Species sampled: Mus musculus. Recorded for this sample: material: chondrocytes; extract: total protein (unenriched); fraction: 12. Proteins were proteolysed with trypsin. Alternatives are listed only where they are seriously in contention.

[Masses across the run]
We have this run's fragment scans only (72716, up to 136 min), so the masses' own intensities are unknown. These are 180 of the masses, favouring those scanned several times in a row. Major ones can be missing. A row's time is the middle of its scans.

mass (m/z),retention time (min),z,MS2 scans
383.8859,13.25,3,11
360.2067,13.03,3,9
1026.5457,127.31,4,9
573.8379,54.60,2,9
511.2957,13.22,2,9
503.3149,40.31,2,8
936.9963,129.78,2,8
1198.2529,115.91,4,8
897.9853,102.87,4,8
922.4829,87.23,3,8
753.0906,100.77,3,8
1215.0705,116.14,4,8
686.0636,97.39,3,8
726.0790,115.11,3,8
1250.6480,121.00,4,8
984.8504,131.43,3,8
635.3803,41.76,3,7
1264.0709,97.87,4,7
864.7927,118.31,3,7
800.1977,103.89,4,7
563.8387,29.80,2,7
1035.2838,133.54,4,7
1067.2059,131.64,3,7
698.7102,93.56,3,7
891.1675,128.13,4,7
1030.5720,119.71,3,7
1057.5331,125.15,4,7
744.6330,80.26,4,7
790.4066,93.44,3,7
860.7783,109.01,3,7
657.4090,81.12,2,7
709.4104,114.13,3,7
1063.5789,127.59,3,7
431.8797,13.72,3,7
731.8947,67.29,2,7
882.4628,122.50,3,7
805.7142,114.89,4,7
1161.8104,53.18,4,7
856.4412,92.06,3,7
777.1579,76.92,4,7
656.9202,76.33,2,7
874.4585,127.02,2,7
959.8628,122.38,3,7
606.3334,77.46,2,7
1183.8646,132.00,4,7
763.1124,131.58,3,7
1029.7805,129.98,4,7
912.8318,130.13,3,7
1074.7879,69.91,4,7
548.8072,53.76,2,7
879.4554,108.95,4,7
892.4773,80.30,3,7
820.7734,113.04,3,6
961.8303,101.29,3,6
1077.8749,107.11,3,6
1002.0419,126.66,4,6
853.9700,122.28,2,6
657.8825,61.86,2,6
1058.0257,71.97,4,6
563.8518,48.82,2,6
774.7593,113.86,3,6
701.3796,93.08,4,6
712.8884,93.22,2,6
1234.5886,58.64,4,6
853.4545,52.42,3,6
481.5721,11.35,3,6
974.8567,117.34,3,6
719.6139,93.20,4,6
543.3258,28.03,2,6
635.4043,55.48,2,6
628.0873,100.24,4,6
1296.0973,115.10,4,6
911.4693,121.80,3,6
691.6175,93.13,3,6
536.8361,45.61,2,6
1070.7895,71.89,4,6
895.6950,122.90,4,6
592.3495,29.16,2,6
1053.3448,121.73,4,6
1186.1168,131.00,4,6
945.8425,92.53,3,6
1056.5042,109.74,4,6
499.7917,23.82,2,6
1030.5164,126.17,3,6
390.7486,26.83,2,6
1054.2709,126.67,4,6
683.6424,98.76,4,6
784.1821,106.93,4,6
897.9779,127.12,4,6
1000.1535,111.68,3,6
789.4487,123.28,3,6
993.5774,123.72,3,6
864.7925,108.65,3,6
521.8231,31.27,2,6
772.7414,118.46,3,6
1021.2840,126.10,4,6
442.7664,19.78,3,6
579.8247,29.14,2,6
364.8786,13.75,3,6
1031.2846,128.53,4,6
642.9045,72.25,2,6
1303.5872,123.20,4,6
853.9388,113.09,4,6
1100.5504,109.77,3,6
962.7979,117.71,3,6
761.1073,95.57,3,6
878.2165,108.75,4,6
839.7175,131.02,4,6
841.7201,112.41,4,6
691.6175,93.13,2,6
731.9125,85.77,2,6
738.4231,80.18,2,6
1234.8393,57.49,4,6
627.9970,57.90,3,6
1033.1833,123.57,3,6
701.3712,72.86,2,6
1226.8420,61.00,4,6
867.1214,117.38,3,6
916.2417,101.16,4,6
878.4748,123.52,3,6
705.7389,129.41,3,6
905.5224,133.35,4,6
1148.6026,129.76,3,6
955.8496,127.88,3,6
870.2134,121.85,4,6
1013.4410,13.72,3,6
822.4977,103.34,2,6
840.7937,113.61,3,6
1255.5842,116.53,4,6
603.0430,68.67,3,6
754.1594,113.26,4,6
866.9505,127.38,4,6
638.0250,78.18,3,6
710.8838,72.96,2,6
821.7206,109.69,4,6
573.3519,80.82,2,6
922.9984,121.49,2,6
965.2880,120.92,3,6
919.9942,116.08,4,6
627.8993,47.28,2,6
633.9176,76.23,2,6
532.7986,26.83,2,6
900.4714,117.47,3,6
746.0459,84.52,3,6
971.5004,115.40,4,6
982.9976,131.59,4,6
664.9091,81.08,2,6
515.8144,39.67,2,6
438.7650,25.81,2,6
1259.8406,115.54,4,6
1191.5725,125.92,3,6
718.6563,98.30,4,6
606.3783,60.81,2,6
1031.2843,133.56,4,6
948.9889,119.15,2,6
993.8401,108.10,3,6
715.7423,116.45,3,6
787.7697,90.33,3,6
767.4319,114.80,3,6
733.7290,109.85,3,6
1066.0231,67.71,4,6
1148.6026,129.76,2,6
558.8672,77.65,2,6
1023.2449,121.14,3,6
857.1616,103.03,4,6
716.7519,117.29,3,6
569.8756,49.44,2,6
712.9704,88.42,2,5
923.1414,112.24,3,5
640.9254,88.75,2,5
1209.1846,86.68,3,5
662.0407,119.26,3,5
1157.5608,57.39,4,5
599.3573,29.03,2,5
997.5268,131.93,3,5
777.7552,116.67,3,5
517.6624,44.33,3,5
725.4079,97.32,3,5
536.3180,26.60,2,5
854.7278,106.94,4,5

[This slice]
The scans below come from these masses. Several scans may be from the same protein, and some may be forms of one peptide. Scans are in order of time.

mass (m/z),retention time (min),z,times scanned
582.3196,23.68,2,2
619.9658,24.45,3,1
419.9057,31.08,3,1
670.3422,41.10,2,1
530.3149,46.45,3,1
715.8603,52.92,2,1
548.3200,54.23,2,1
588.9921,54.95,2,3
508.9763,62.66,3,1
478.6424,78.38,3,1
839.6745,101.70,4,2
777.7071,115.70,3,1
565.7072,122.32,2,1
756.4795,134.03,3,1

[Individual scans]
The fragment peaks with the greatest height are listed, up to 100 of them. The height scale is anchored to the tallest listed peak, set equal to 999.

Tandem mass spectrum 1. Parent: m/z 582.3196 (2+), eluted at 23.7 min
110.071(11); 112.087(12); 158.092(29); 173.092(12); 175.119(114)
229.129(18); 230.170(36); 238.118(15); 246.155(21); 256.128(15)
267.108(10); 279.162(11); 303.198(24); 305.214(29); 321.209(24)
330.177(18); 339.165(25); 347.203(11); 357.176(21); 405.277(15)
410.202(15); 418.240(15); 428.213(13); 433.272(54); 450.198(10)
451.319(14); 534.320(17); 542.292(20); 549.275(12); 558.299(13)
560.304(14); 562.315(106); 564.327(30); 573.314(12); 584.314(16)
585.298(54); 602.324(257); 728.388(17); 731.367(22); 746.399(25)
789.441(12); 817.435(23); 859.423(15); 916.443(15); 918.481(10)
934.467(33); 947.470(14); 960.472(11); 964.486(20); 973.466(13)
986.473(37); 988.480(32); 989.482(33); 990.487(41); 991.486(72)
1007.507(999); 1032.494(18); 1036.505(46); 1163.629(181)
Peaks accounted for: 175.119 -> y1+ +R, 246.155 -> y2+ +A, 347.203 -> y3+ +T, 418.240 -> y4+ +A, 602.324 -> y6+ +PS, 731.367 -> y7+ +E, 433.272 -> b1+ +[TMTpro]-Q, 562.315 -> b2+ +E, 746.399 -> b4+ +PS, 817.435 -> b5+ +A, 918.481 -> b6+ +T, 158.092 -> y1-NH3+, 229.129 -> y2-NH3+, 330.177 -> y3-NH3+, 584.314 -> y6-H2O+, 585.298 -> y6-NH3+, 728.388 -> b4-H2O+, 405.277 -> a1+, 534.320 -> a2+, 789.441 -> a5+, 573.314 -> prec-H2O++, 1163.629 -> prec+, 238.118 -> int PSA-H2O, 256.128 -> int PSA, 357.176 -> int PSAT, 428.213 -> int PSATA, 112.087 -> immonium R-NH3, 305.214 -> intact tag
Candidates:
* [TMTpro]-QEPSATAR: 0.99
From: DNA (cytosine-5)-methyltransferase 3A (Dnmt3a, O88508)

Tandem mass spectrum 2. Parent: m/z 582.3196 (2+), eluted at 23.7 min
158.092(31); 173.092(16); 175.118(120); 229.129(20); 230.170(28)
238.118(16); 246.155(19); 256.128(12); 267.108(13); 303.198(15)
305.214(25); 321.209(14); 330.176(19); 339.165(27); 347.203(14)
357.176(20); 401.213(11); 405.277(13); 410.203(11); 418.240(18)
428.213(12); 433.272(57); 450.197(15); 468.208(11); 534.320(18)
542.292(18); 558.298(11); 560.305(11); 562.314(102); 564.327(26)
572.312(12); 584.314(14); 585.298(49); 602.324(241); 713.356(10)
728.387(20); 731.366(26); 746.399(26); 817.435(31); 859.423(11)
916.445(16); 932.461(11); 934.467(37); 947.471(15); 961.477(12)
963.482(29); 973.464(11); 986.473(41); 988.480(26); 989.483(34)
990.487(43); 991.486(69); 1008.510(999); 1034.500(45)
Same precursor as scan 1 and at about the same time. Shared peaks include scan 1's b4+, b5+, y1+, y2+, y3+, y4+, y6+ and y7+.
Peaks accounted for: 175.118 -> y1+ +R, 246.155 -> y2+ +A, 347.203 -> y3+ +T, 418.240 -> y4+ +A, 602.324 -> y6+ +PS, 731.366 -> y7+ +E, 433.272 -> b1+ +[TMTpro]-Q, 562.314 -> b2+ +E, 746.399 -> b4+ +PS, 817.435 -> b5+ +A, 158.092 -> y1-NH3+, 229.129 -> y2-NH3+, 330.176 -> y3-NH3+, 401.213 -> y4-NH3+, 584.314 -> y6-H2O+, 585.298 -> y6-NH3+, 713.356 -> y7-H2O+, 728.387 -> b4-H2O+, 405.277 -> a1+, 534.320 -> a2+, 238.118 -> int PSA-H2O, 256.128 -> int PSA, 357.176 -> int PSAT, 428.213 -> int PSATA, 305.214 -> intact tag
Candidates:
* [TMTpro]-QEPSATAR: 0.99
From: DNA (cytosine-5)-methyltransferase 3A (Dnmt3a, O88508)

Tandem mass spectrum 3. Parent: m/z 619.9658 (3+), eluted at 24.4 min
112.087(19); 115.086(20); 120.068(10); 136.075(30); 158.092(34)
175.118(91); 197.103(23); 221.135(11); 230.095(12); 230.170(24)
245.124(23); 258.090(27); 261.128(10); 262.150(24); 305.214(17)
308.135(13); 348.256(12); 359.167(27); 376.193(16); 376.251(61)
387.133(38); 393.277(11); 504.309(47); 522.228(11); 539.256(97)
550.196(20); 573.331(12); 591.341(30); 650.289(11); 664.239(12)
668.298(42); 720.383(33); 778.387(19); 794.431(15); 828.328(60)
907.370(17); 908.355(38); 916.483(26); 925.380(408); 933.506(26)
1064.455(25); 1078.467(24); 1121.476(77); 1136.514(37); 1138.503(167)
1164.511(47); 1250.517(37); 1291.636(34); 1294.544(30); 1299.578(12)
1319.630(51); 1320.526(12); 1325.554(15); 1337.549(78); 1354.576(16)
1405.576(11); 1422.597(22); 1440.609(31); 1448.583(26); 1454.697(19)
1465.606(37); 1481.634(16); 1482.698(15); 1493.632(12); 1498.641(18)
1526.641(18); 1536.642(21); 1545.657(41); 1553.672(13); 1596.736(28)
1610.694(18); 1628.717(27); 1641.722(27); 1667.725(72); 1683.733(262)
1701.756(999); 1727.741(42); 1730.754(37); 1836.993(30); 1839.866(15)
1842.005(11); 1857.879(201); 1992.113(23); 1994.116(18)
Peaks accounted for: 175.118 -> y1+ +R, 262.150 -> y2+ +S, 376.193 -> y3+ +N, 539.256 -> y4+ +Y, 668.298 -> y5+ +E, 828.328 -> y6+ +C[Carbamidomethyl], 925.380 -> y7+ +P, 1138.503 -> y9+ +GR, 1354.576 -> y11+ +SE, 376.251 -> b1+ +[TMTpro]-A, 504.309 -> b2+ +Q, 591.341 -> b3+ +S, 720.383 -> b4+ +E, 933.506 -> b6+ +GR, 1319.630 -> b9+ +PC[Carbamidomethyl]E, 1482.698 -> b10+ +Y, 1596.736 -> b11+ +N, 158.092 -> y1-NH3+, 245.124 -> y2-NH3+, 359.167 -> y3-NH3+, 522.228 -> y4-NH3+, 261.128 -> y4-H2O++, 650.289 -> y5-H2O+, 907.370 -> y7-H2O+, 908.355 -> y7-NH3+, 1064.455 -> y8-NH3+, 1121.476 -> y9-NH3+, 1250.517 -> y10-NH3+, 1337.549 -> y11-NH3+, 1465.606 -> y12-NH3+, 573.331 -> b3-H2O+, 916.483 -> b6-NH3+, 348.256 -> a1+, 1291.636 -> a9+, 1454.697 -> a10+, 1857.879 -> prec+, 230.095 -> int PC[Carbamidomethyl]-CO, 258.090 -> int PC[Carbamidomethyl], 387.133 -> int PC[Carbamidomethyl]E, 550.196 -> int PC[Carbamidomethyl]EY, 664.239 -> int PC[Carbamidomethyl]EYN, 112.087 -> immonium R-NH3, 136.075 -> immonium Y, 305.214 -> intact tag
Candidates:
* [TMTpro]-AQSEGRPC[Carbamidomethyl]EYNSR: 0.99
From: CCN family member 1 (Ccn1, P18406)

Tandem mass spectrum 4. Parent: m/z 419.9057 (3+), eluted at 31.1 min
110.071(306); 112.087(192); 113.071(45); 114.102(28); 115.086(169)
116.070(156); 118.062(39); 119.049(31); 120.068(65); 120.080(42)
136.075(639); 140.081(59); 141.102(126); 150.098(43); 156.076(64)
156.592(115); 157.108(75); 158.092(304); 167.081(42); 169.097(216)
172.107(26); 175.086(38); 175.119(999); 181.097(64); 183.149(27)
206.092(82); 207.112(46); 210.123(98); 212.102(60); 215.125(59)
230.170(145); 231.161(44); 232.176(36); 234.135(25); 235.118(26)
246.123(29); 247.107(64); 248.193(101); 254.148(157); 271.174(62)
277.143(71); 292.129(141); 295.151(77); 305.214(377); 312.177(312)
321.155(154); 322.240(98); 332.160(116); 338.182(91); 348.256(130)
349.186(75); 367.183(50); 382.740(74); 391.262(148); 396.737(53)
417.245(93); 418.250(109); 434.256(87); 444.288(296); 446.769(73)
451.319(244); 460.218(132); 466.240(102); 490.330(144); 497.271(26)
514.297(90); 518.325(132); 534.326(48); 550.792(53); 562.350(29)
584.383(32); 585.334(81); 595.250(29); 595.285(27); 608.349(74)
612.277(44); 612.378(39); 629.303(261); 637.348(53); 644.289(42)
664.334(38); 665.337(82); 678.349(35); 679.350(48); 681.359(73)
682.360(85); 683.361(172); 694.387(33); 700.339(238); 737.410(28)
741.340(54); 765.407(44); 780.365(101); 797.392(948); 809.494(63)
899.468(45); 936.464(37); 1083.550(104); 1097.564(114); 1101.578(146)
Peaks accounted for: 175.119 -> y1+ +R, 338.182 -> y2+ +Y, 466.240 -> y3+ +Q, 629.303 -> y4+ +Y, 700.339 -> y5+ +A, 797.392 -> y6+ +P, 231.161 -> b1++ +[TMTpro]-R, 396.737 -> b4++ +PAY, 157.108 -> y1-H2O+, 158.092 -> y1-NH3+, 321.155 -> y2-NH3+, 612.277 -> y4-NH3+, 780.365 -> y6-NH3+, 271.174 -> b2-NH3++, 612.378 -> b3-NH3+, 332.160 -> int PAY, 460.218 -> int PAYQ, 112.087 -> immonium R-NH3, 136.075 -> immonium Y, 305.214 -> intact tag
Candidates:
* [TMTpro]-RPAYQYR: 0.99
From: Chondroitin sulfate synthase 3 (Chsy3, Q5DTK1)

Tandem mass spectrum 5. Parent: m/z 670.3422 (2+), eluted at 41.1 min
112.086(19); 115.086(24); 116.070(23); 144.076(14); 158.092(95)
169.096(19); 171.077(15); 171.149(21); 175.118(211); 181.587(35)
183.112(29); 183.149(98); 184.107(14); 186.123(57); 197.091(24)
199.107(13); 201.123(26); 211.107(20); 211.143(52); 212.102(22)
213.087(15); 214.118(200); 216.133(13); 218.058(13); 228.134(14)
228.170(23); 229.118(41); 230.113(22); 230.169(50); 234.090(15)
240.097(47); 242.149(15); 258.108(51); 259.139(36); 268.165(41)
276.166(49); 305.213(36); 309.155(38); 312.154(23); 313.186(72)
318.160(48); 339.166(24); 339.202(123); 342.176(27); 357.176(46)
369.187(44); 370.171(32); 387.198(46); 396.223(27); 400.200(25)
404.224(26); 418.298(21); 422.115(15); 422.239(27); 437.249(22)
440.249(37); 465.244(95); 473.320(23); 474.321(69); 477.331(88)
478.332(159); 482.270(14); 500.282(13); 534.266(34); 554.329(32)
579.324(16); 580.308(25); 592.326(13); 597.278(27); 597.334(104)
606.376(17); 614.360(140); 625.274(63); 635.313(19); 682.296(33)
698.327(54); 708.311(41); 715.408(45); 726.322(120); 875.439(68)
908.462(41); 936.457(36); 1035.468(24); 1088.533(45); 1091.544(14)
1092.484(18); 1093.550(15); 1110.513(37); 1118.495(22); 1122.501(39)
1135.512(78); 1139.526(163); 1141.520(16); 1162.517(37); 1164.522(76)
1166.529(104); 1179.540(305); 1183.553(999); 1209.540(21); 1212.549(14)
Peaks accounted for: 175.118 -> y1+ +R, 276.166 -> y2+ +T, 404.224 -> y3+ +Q, 614.360 -> y5+ +PL, 715.408 -> y6+ +T, 875.439 -> y7+ +C[Carbamidomethyl], 465.244 -> b1+ +[TMTpro]-C[Carbamidomethyl], 625.274 -> b2+ +C[Carbamidomethyl], 726.322 -> b3+ +T, 936.457 -> b5+ +PL, 158.092 -> y1-NH3+, 259.139 -> y2-NH3+, 387.198 -> y3-NH3+, 500.282 -> y4-NH3+, 597.334 -> y5-NH3+, 708.311 -> b3-H2O+, 437.249 -> a1+, 597.278 -> a2+, 698.327 -> a3+, 908.462 -> a5+, 339.202 -> int PLQ, 440.249 -> int TPLQ, 112.086 -> immonium R-NH3, 305.213 -> intact tag
Candidates:
* [TMTpro]-C[Carbamidomethyl]C[Carbamidomethyl]TPLQTR: 0.99
From: CCN family member 1 (Ccn1, P18406)

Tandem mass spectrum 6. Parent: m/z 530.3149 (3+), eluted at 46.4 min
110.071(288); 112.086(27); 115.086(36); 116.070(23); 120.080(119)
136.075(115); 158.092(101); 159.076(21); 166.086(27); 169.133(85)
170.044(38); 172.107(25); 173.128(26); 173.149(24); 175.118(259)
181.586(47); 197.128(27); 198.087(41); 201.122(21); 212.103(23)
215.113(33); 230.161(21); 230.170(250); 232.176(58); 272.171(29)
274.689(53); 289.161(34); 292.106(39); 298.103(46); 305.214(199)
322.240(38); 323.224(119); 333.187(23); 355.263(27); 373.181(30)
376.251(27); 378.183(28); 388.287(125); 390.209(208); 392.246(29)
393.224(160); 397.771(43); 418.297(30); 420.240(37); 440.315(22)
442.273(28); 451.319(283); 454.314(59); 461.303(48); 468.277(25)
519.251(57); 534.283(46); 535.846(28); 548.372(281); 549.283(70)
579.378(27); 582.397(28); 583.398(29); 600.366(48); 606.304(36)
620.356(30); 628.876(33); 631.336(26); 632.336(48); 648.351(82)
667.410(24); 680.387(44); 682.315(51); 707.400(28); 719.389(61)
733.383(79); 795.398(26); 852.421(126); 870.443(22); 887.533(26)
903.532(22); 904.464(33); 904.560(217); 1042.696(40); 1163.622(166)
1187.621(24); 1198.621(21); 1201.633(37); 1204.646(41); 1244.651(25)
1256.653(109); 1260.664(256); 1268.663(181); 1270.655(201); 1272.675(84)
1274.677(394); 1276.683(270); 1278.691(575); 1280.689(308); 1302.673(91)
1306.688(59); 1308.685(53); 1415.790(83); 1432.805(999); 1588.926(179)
Peaks accounted for: 175.118 -> y1+ +R, 333.187 -> y3+ +TG, 390.209 -> y4+ +G, 519.251 -> y5+ +E, 682.315 -> y6+ +Y, 795.398 -> y7+ +L, 852.421 -> y8+ +G, 397.771 -> b2++ +[TMTpro]-K[TMTpro]G, 454.314 -> b3++ +L, 535.846 -> b4++ +Y, 600.366 -> b5++ +E, 628.876 -> b6++ +G, 158.092 -> y1-NH3+, 215.113 -> y2-NH3+, 373.181 -> y4-NH3+, 1588.926 -> prec+, 112.086 -> immonium R-NH3, 136.075 -> immonium Y, 305.214 -> intact tag
Candidates:
* [TMTpro]-K[TMTpro]GLYEGTGR: 0.90
From: DNA (cytosine-5)-methyltransferase 3A (Dnmt3a, O88508) (or a close relative)
Likely also present: [TMTpro]-DEVAHTLTENR, 3+, precursor 530.28. Ions: 289.161 -> y2+, 549.283 -> b2+, 632.336 -> y5+, 648.351 -> b3+, 719.389 -> b4+, 733.383 -> y6+, 870.443 -> y7+

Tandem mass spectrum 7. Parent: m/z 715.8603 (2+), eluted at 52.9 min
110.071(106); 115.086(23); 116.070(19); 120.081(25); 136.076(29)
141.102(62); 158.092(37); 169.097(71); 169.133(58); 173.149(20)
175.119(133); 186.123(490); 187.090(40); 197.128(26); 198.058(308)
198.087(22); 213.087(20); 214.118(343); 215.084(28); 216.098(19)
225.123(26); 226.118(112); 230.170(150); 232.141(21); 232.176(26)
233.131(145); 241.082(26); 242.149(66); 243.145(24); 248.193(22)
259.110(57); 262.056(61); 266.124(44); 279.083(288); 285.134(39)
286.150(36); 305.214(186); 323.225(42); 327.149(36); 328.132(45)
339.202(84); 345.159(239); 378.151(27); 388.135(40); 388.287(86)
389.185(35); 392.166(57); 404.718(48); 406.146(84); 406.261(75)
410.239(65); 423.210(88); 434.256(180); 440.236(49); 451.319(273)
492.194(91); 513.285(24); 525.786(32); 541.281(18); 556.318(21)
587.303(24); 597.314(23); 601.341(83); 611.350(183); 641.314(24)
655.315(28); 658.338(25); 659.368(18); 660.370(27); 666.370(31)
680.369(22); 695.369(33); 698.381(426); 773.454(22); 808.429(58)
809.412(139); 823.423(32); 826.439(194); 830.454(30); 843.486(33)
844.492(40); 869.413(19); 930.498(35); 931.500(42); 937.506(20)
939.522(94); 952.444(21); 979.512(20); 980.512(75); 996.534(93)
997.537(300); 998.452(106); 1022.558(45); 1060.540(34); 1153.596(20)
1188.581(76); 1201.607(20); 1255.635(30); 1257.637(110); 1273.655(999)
Peaks accounted for: 451.319 -> y1+ +K[TMTpro], 611.350 -> y2+ +C[Carbamidomethyl], 698.381 -> y3+ +S, 826.439 -> y4+ +Q, 939.522 -> y5+ +I, 214.118 -> b2+ +NV, 345.159 -> b3+ +M, 492.194 -> b4+ +M[Oxidation], 680.369 -> y3-H2O+, 808.429 -> y4-H2O+, 809.412 -> y4-NH3+, 404.718 -> y4-H2O++, 1022.558 -> y6-CH4SO+, 1153.596 -> y7-CH4SO+, 327.149 -> b3-H2O+, 328.132 -> b3-NH3+, 541.281 -> b5-CH4SO+, 186.123 -> a2+, 378.151 -> int VMM[Oxidation], 389.185 -> int M[Oxidation]IQ, 392.166 -> int MM[Oxidation]I, 305.214 -> intact tag
Candidates:
* NVMM[Oxidation]IQSC[Carbamidomethyl]K[TMTpro]: 0.99
From: CCN family member 1 (Ccn1, P18406)

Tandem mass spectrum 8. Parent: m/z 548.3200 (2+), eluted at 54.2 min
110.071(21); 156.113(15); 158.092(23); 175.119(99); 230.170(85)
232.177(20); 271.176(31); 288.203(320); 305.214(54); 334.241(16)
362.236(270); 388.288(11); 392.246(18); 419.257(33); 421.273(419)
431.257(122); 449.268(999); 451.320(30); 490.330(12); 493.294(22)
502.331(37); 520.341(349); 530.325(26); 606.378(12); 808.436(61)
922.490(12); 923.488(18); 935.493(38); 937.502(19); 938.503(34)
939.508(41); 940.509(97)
Peaks accounted for: 175.119 -> y1+ +R, 288.203 -> y2+ +L, 392.246 -> b1+ +[TMTpro]-S, 493.294 -> b2+ +T, 606.378 -> b3+ +L, 808.436 -> b5+ +SD, 158.092 -> y1-NH3+, 271.176 -> y2-NH3+, 305.214 -> intact tag
Candidates:
* [TMTpro]-STLSDLR: 0.50
* [TMTpro]-STLSDIR: 0.50
From: Sulfiredoxin-1 (Srxn1, Q9D975)

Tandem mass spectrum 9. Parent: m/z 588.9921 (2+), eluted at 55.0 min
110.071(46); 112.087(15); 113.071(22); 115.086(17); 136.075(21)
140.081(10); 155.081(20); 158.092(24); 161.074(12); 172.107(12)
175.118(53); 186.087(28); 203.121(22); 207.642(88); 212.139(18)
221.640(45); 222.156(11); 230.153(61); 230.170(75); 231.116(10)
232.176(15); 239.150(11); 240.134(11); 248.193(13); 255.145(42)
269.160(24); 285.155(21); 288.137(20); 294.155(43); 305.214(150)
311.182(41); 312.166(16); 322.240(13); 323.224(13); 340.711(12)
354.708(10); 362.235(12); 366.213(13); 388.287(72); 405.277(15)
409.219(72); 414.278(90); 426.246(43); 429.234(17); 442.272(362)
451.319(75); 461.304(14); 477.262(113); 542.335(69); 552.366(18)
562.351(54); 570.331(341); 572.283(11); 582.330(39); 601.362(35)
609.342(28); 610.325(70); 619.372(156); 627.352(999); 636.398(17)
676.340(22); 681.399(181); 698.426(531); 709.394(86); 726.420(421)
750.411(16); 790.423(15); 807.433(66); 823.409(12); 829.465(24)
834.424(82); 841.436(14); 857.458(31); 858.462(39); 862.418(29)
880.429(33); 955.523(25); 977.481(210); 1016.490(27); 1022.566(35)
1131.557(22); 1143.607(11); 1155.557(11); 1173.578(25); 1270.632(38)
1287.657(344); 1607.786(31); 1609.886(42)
Peaks accounted for: nothing assigned
Candidates: no confident match

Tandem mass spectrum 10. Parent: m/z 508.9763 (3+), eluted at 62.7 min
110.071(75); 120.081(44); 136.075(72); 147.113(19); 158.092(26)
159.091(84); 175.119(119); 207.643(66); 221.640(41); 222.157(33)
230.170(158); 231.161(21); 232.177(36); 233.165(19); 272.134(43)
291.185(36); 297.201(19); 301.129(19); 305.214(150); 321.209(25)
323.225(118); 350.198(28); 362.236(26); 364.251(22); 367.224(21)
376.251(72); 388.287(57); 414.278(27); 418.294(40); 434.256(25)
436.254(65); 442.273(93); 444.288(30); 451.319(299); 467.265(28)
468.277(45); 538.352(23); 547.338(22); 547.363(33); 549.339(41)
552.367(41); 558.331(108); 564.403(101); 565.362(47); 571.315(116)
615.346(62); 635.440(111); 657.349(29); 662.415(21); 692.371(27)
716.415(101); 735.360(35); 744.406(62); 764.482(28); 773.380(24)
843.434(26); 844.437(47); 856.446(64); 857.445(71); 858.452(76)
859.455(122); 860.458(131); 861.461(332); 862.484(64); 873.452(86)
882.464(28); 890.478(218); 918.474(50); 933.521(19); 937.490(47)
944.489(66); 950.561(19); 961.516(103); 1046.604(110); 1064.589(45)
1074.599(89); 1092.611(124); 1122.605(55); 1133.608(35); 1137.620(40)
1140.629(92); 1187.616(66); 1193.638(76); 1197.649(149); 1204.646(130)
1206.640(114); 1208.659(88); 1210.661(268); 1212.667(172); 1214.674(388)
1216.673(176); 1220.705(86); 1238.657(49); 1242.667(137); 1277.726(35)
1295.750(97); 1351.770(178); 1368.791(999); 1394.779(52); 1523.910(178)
Peaks accounted for: 451.319 -> y1+ +K[TMTpro], 564.403 -> y2+ +L, 635.440 -> y3+ +A, 764.482 -> y4+ +E, 950.561 -> y5+ +W, 231.161 -> b1++ +[TMTpro]-R, 890.478 -> b4+ +NWE, 961.516 -> b5+ +A, 1074.599 -> b6+ +L, 558.331 -> b2-NH3+, 744.406 -> b3-NH3+, 873.452 -> b4-NH3+, 944.489 -> b5-NH3+, 547.363 -> a2+, 862.484 -> a4+, 933.521 -> a5+, 1046.604 -> a6+, 159.091 -> immonium W, 305.214 -> intact tag
Candidates:
* [TMTpro]-RNWEALK[TMTpro]: 0.99
From: Pre-mRNA-processing factor 40 homolog A (Prpf40a, Q9R1C7)

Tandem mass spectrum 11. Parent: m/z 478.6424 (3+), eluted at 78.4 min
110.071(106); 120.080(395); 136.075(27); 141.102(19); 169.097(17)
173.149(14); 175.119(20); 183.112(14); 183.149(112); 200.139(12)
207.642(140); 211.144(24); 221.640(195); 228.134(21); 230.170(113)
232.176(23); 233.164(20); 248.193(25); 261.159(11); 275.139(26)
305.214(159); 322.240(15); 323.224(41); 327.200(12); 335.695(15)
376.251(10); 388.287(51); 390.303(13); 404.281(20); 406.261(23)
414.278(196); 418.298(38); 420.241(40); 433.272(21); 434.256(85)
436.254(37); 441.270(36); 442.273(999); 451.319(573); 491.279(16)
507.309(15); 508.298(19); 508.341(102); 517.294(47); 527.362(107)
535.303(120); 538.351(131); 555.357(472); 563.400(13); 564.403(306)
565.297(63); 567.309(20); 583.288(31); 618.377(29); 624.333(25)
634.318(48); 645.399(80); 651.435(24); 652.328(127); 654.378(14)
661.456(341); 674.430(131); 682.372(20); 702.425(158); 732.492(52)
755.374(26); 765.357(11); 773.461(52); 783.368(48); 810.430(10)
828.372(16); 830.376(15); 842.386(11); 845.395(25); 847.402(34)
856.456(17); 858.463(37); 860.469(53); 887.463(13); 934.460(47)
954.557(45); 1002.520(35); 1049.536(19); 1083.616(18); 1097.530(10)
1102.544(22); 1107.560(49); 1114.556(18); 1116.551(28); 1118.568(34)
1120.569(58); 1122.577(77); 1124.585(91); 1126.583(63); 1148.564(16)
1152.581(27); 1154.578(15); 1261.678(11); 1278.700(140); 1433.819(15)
Peaks accounted for: 451.319 -> y1+ +K[TMTpro], 564.403 -> y2+ +L, 661.456 -> y3+ +P, 732.492 -> y4+ +A, 442.273 -> b1+ +[TMTpro]-H, 221.640 -> b1++, 555.357 -> b2+ +L, 702.425 -> b3+ +F, 773.461 -> b4+ +A, 414.278 -> a1+, 527.362 -> a2+, 674.430 -> a3+, 141.102 -> int AP-CO, 169.097 -> int AP, 183.149 -> int PL-CO, 211.144 -> int PL, 233.164 -> int LF-CO, 261.159 -> int LF, 110.071 -> immonium H, 120.080 -> immonium F, 305.214 -> intact tag
Candidates:
* [TMTpro]-HLFAPLK[TMTpro]: 0.98
From: DNA (cytosine-5)-methyltransferase 3A (Dnmt3a, O88508) (or a close relative)

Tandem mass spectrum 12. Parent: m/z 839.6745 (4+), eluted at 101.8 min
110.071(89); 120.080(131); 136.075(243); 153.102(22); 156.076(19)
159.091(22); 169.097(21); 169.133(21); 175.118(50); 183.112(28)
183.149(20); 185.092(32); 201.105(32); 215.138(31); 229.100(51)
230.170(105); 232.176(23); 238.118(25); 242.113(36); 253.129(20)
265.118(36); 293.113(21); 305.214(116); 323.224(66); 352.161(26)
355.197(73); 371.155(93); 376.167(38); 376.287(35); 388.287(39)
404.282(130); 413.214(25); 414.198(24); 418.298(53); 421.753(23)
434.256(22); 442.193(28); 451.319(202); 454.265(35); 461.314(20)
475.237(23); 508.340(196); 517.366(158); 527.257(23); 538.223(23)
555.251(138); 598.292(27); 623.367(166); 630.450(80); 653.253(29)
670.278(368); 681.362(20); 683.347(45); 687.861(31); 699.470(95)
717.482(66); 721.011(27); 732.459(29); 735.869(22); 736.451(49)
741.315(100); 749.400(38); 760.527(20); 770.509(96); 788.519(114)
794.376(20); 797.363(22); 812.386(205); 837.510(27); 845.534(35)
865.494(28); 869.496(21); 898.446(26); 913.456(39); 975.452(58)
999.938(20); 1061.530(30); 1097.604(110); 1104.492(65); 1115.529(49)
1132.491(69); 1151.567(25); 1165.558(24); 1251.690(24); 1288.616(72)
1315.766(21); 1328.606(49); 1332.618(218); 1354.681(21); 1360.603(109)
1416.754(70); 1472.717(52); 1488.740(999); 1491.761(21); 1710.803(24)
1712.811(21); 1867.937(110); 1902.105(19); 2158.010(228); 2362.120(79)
Peaks accounted for: 451.319 -> y1+ +K[TMTpro], 508.340 -> y2+ +G, 623.367 -> y3+ +D, 736.451 -> y4+ +L, 865.494 -> y5+ +E, 1867.937 -> y14+, 461.314 -> b1+ +[TMTpro]-R, 869.496 -> b5+, 1097.604 -> b7+ +VE, 1488.740 -> b10+ +FED, 2158.010 -> b16+, 735.869 -> b10-H2O++, 555.251 -> int PRDAD, 670.278 -> int PRDADD, 120.080 -> immonium F, 136.075 -> immonium Y, 305.214 -> intact tag
Candidates:
* [TMTpro]-RGFGFVEFEDPRDADDAVYELDGK[TMTpro]: 0.90
From: Serine/arginine-rich splicing factor 5 (Srsf5, O35326)

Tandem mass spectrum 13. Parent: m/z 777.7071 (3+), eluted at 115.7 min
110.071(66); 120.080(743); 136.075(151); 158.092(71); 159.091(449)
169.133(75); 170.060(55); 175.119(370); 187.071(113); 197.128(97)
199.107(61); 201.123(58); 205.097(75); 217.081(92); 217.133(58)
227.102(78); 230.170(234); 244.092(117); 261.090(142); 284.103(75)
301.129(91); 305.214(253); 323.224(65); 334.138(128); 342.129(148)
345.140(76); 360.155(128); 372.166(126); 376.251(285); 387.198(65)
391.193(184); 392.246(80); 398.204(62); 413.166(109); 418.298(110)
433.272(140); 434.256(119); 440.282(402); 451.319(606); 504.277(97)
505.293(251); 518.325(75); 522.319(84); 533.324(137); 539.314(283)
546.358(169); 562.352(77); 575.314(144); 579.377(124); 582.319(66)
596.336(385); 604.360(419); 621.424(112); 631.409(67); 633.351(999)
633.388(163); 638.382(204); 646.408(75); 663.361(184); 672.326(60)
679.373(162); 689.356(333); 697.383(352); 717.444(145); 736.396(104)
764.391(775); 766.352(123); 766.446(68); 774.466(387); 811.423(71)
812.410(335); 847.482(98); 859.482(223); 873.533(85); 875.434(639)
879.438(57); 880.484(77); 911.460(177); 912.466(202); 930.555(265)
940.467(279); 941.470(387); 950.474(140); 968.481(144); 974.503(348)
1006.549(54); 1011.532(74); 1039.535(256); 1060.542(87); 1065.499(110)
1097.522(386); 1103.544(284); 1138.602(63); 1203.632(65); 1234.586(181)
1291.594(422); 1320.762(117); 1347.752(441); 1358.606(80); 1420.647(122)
Peaks accounted for: 175.119 -> y1+ +R, 391.193 -> y3+ +SE, 504.277 -> y4+ +I, 575.314 -> y5+ +A, 689.356 -> y6+ +N, 875.434 -> y7+ +W, 974.503 -> y8+ +V, 1103.544 -> y9+ +E, 1234.586 -> y10+ +M, 1420.647 -> y12+ +GE, 376.251 -> b1+ +[TMTpro]-A, 505.293 -> b2+ +E, 633.351 -> b3+ +Q, 764.391 -> b4+ +M, 911.460 -> b5+ +F, 968.481 -> b6+ +G, 1097.522 -> b7+ +E, 158.092 -> y1-NH3+, 672.326 -> y6-NH3+, 950.474 -> b6-H2O+, 736.396 -> a4+, 334.138 -> int FGE, 360.155 -> int MEV, 372.166 -> int WNA, 120.080 -> immonium F, 159.091 -> immonium W, 305.214 -> intact tag, 912.466 -> b5+ 13C
Candidates:
* [TMTpro]-AEQMFGEMEVWNAISER: 0.99
From: Pre-mRNA-processing factor 40 homolog A (Prpf40a, Q9R1C7)
Likely also present: [TMTpro]-LQSPEFQSLFTEGLK[TMTpro], 3+, precursor 778.11. Ions: 451.319 -> y1+, 546.358 -> b2+, 621.424 -> y3+, 633.388 -> b3+, 859.482 -> b5+, 1006.549 -> b6+

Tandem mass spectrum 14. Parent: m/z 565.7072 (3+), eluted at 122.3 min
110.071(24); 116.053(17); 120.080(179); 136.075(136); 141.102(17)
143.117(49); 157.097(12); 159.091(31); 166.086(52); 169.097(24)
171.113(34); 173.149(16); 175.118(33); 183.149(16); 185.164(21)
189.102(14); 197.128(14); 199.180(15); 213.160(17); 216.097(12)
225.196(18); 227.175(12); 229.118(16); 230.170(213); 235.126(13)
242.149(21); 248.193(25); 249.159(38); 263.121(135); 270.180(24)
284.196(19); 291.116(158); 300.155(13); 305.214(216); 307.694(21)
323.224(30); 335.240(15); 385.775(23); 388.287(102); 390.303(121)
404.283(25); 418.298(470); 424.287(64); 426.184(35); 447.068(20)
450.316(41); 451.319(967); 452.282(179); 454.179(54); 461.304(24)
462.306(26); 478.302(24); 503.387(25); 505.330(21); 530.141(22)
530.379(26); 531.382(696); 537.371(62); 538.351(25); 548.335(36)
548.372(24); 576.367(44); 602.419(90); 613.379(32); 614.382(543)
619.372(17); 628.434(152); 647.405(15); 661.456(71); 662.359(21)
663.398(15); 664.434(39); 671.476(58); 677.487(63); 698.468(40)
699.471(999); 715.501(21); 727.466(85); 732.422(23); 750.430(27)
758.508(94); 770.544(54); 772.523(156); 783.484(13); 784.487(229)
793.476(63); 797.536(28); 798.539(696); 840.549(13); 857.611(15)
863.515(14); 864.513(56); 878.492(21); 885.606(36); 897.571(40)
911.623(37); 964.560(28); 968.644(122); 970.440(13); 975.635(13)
Peaks accounted for: 451.319 -> y1+ +K[TMTpro], 614.382 -> y2+ +Y, 307.694 -> y2++, 727.466 -> y3+ +L, 784.487 -> y4+ +G, 897.571 -> y5+ +L, 418.298 -> b1+ +[TMTpro]-L, 531.382 -> b2+ +L, 628.434 -> b3+ +P, 699.471 -> b4+ +A, 798.539 -> b5+ +V, 911.623 -> b6+ +L, 968.644 -> b7+ +G, 390.303 -> a1+, 503.387 -> a2+, 671.476 -> a4+, 770.544 -> a5+, 141.102 -> int PA-CO, 143.117 -> int AV-CO, 169.097 -> int PA, 171.113 -> int AV, 185.164 -> int VL-CO, 213.160 -> int VL, 270.180 -> int VLG, 284.196 -> int AVL, 136.075 -> immonium Y, 305.214 -> intact tag
Candidates:
* [TMTpro]-LLPAVLGLYK[TMTpro]: 0.99
From: Maestro heat-like repeat-containing protein family member 1 (Mroh1, E0CZ22)

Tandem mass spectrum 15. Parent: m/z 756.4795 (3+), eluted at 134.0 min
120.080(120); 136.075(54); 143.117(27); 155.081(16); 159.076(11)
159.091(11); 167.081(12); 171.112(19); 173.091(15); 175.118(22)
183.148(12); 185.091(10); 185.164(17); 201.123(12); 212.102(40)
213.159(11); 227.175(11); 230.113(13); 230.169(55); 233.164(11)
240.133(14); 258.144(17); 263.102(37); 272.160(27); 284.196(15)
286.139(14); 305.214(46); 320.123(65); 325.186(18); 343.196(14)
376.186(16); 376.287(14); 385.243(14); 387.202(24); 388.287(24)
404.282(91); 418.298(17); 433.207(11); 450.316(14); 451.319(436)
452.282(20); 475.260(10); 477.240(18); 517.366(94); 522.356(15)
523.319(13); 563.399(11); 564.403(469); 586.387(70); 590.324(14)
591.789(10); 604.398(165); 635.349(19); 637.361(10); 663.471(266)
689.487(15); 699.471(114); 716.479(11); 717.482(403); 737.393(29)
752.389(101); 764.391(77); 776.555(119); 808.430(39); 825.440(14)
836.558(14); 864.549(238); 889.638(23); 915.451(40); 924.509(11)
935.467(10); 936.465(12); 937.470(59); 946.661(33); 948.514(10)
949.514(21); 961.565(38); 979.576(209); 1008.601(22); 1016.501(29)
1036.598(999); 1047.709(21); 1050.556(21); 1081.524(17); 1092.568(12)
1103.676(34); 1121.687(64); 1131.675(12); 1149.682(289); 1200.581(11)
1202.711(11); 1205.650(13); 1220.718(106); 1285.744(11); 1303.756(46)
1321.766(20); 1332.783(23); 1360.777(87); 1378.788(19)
Peaks accounted for: 451.319 -> y1+ +K[TMTpro], 564.403 -> y2+ +L, 663.471 -> y3+ +V, 776.555 -> y4+ +L, 889.638 -> y5+ +L, 946.661 -> y6+ +G, 1047.709 -> y7+ +T, 404.282 -> b1+ +[TMTpro]-V, 517.366 -> b2+ +L, 604.398 -> b3+ +S, 717.482 -> b4+ +L, 864.549 -> b5+ +F, 979.576 -> b6+ +D, 1036.598 -> b7+ +G, 1149.682 -> b8+ +I, 1220.718 -> b9+ +A, 1321.766 -> b10+ +T, 1378.788 -> b11+ +G, 586.387 -> b3-H2O+, 699.471 -> b4-H2O+, 961.565 -> b6-H2O+, 1131.675 -> b8-H2O+, 1202.711 -> b9-H2O+, 1303.756 -> b10-H2O+, 1360.777 -> b11-H2O+, 376.287 -> a1+, 689.487 -> a4+, 836.558 -> a5+, 1008.601 -> a7+, 1121.687 -> a8+, 143.117 -> int GI-CO, 155.081 -> int AT-H2O, 159.076 -> int TG, 171.112 -> int GI, 173.091 -> int AT, 185.164 -> int LV-CO, 201.123 -> int LS, 212.102 -> int ATG-H2O, 213.159 -> int LV, 227.175 -> int LL, 230.113 -> int ATG, 263.102 -> int FD, 272.160 -> int TGL, 284.196 -> int GLL, 286.139 -> int DGI, 320.123 -> int FDG, 343.196 -> int GIAT, 376.186 -> int LFD, 385.243 -> int TGLL, 433.207 -> int LFDG, 120.080 -> immonium F, 305.214 -> intact tag
Candidates:
* [TMTpro]-VLSLFDGIATGLLVLK[TMTpro]: 0.99
From: DNA (cytosine-5)-methyltransferase 3A (Dnmt3a, O88508)

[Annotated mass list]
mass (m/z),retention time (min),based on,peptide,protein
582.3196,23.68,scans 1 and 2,[TMTpro]-QEPSATAR,Dnmt3a
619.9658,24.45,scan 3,[TMTpro]-AQSEGRPC[Carbamidomethyl]EYNSR,Ccn1
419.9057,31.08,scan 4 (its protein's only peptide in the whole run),[TMTpro]-RPAYQYR,Chsy3 (rests on one peptide)
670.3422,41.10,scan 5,[TMTpro]-C[Carbamidomethyl]C[Carbamidomethyl]TPLQTR,Ccn1
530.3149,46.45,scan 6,[TMTpro]-K[TMTpro]GLYEGTGR,Dnmt3a (or a close relative)
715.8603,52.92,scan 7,NVMM[Oxidation]IQSC[Carbamidomethyl]K[TMTpro],Ccn1
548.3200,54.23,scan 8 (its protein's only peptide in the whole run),[TMTpro]-STLSDLR (I or L uncertain),Srxn1 (rests on one peptide)
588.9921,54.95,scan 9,unknown,-
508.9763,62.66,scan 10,[TMTpro]-RNWEALK[TMTpro],Prpf40a
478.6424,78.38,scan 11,[TMTpro]-HLFAPLK[TMTpro],Dnmt3a (or a close relative)
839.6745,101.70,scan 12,[TMTpro]-RGFGFVEFEDPRDADDAVYELDGK[TMTpro],Srsf5
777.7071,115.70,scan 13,[TMTpro]-AEQMFGEMEVWNAISER,Prpf40a
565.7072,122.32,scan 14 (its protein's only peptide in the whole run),[TMTpro]-LLPAVLGLYK[TMTpro],Mroh1 (rests on one peptide)
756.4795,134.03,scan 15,[TMTpro]-VLSLFDGIATGLLVLK[TMTpro],Dnmt3a

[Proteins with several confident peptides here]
- Scans 1, 2, 6, 11 and 15: 4 peptides of DNA (cytosine-5)-methyltransferase 3A (Dnmt3a, O88508). These scans cover residues 36-43, 632-647, 717-725 and 896-902 of its 908 residues. 2 of the peptides could also come from a close relative.
- Scans 3, 5 and 7: 3 peptides of CCN family member 1 (Ccn1, P18406). These scans cover residues 93-105, 320-327 and 344-352 of its 379 residues.
- Scans 10 and 13: 2 peptides of Pre-mRNA-processing factor 40 homolog A (Prpf40a, Q9R1C7). These scans cover residues 482-498 and 525-531 of its 953 residues.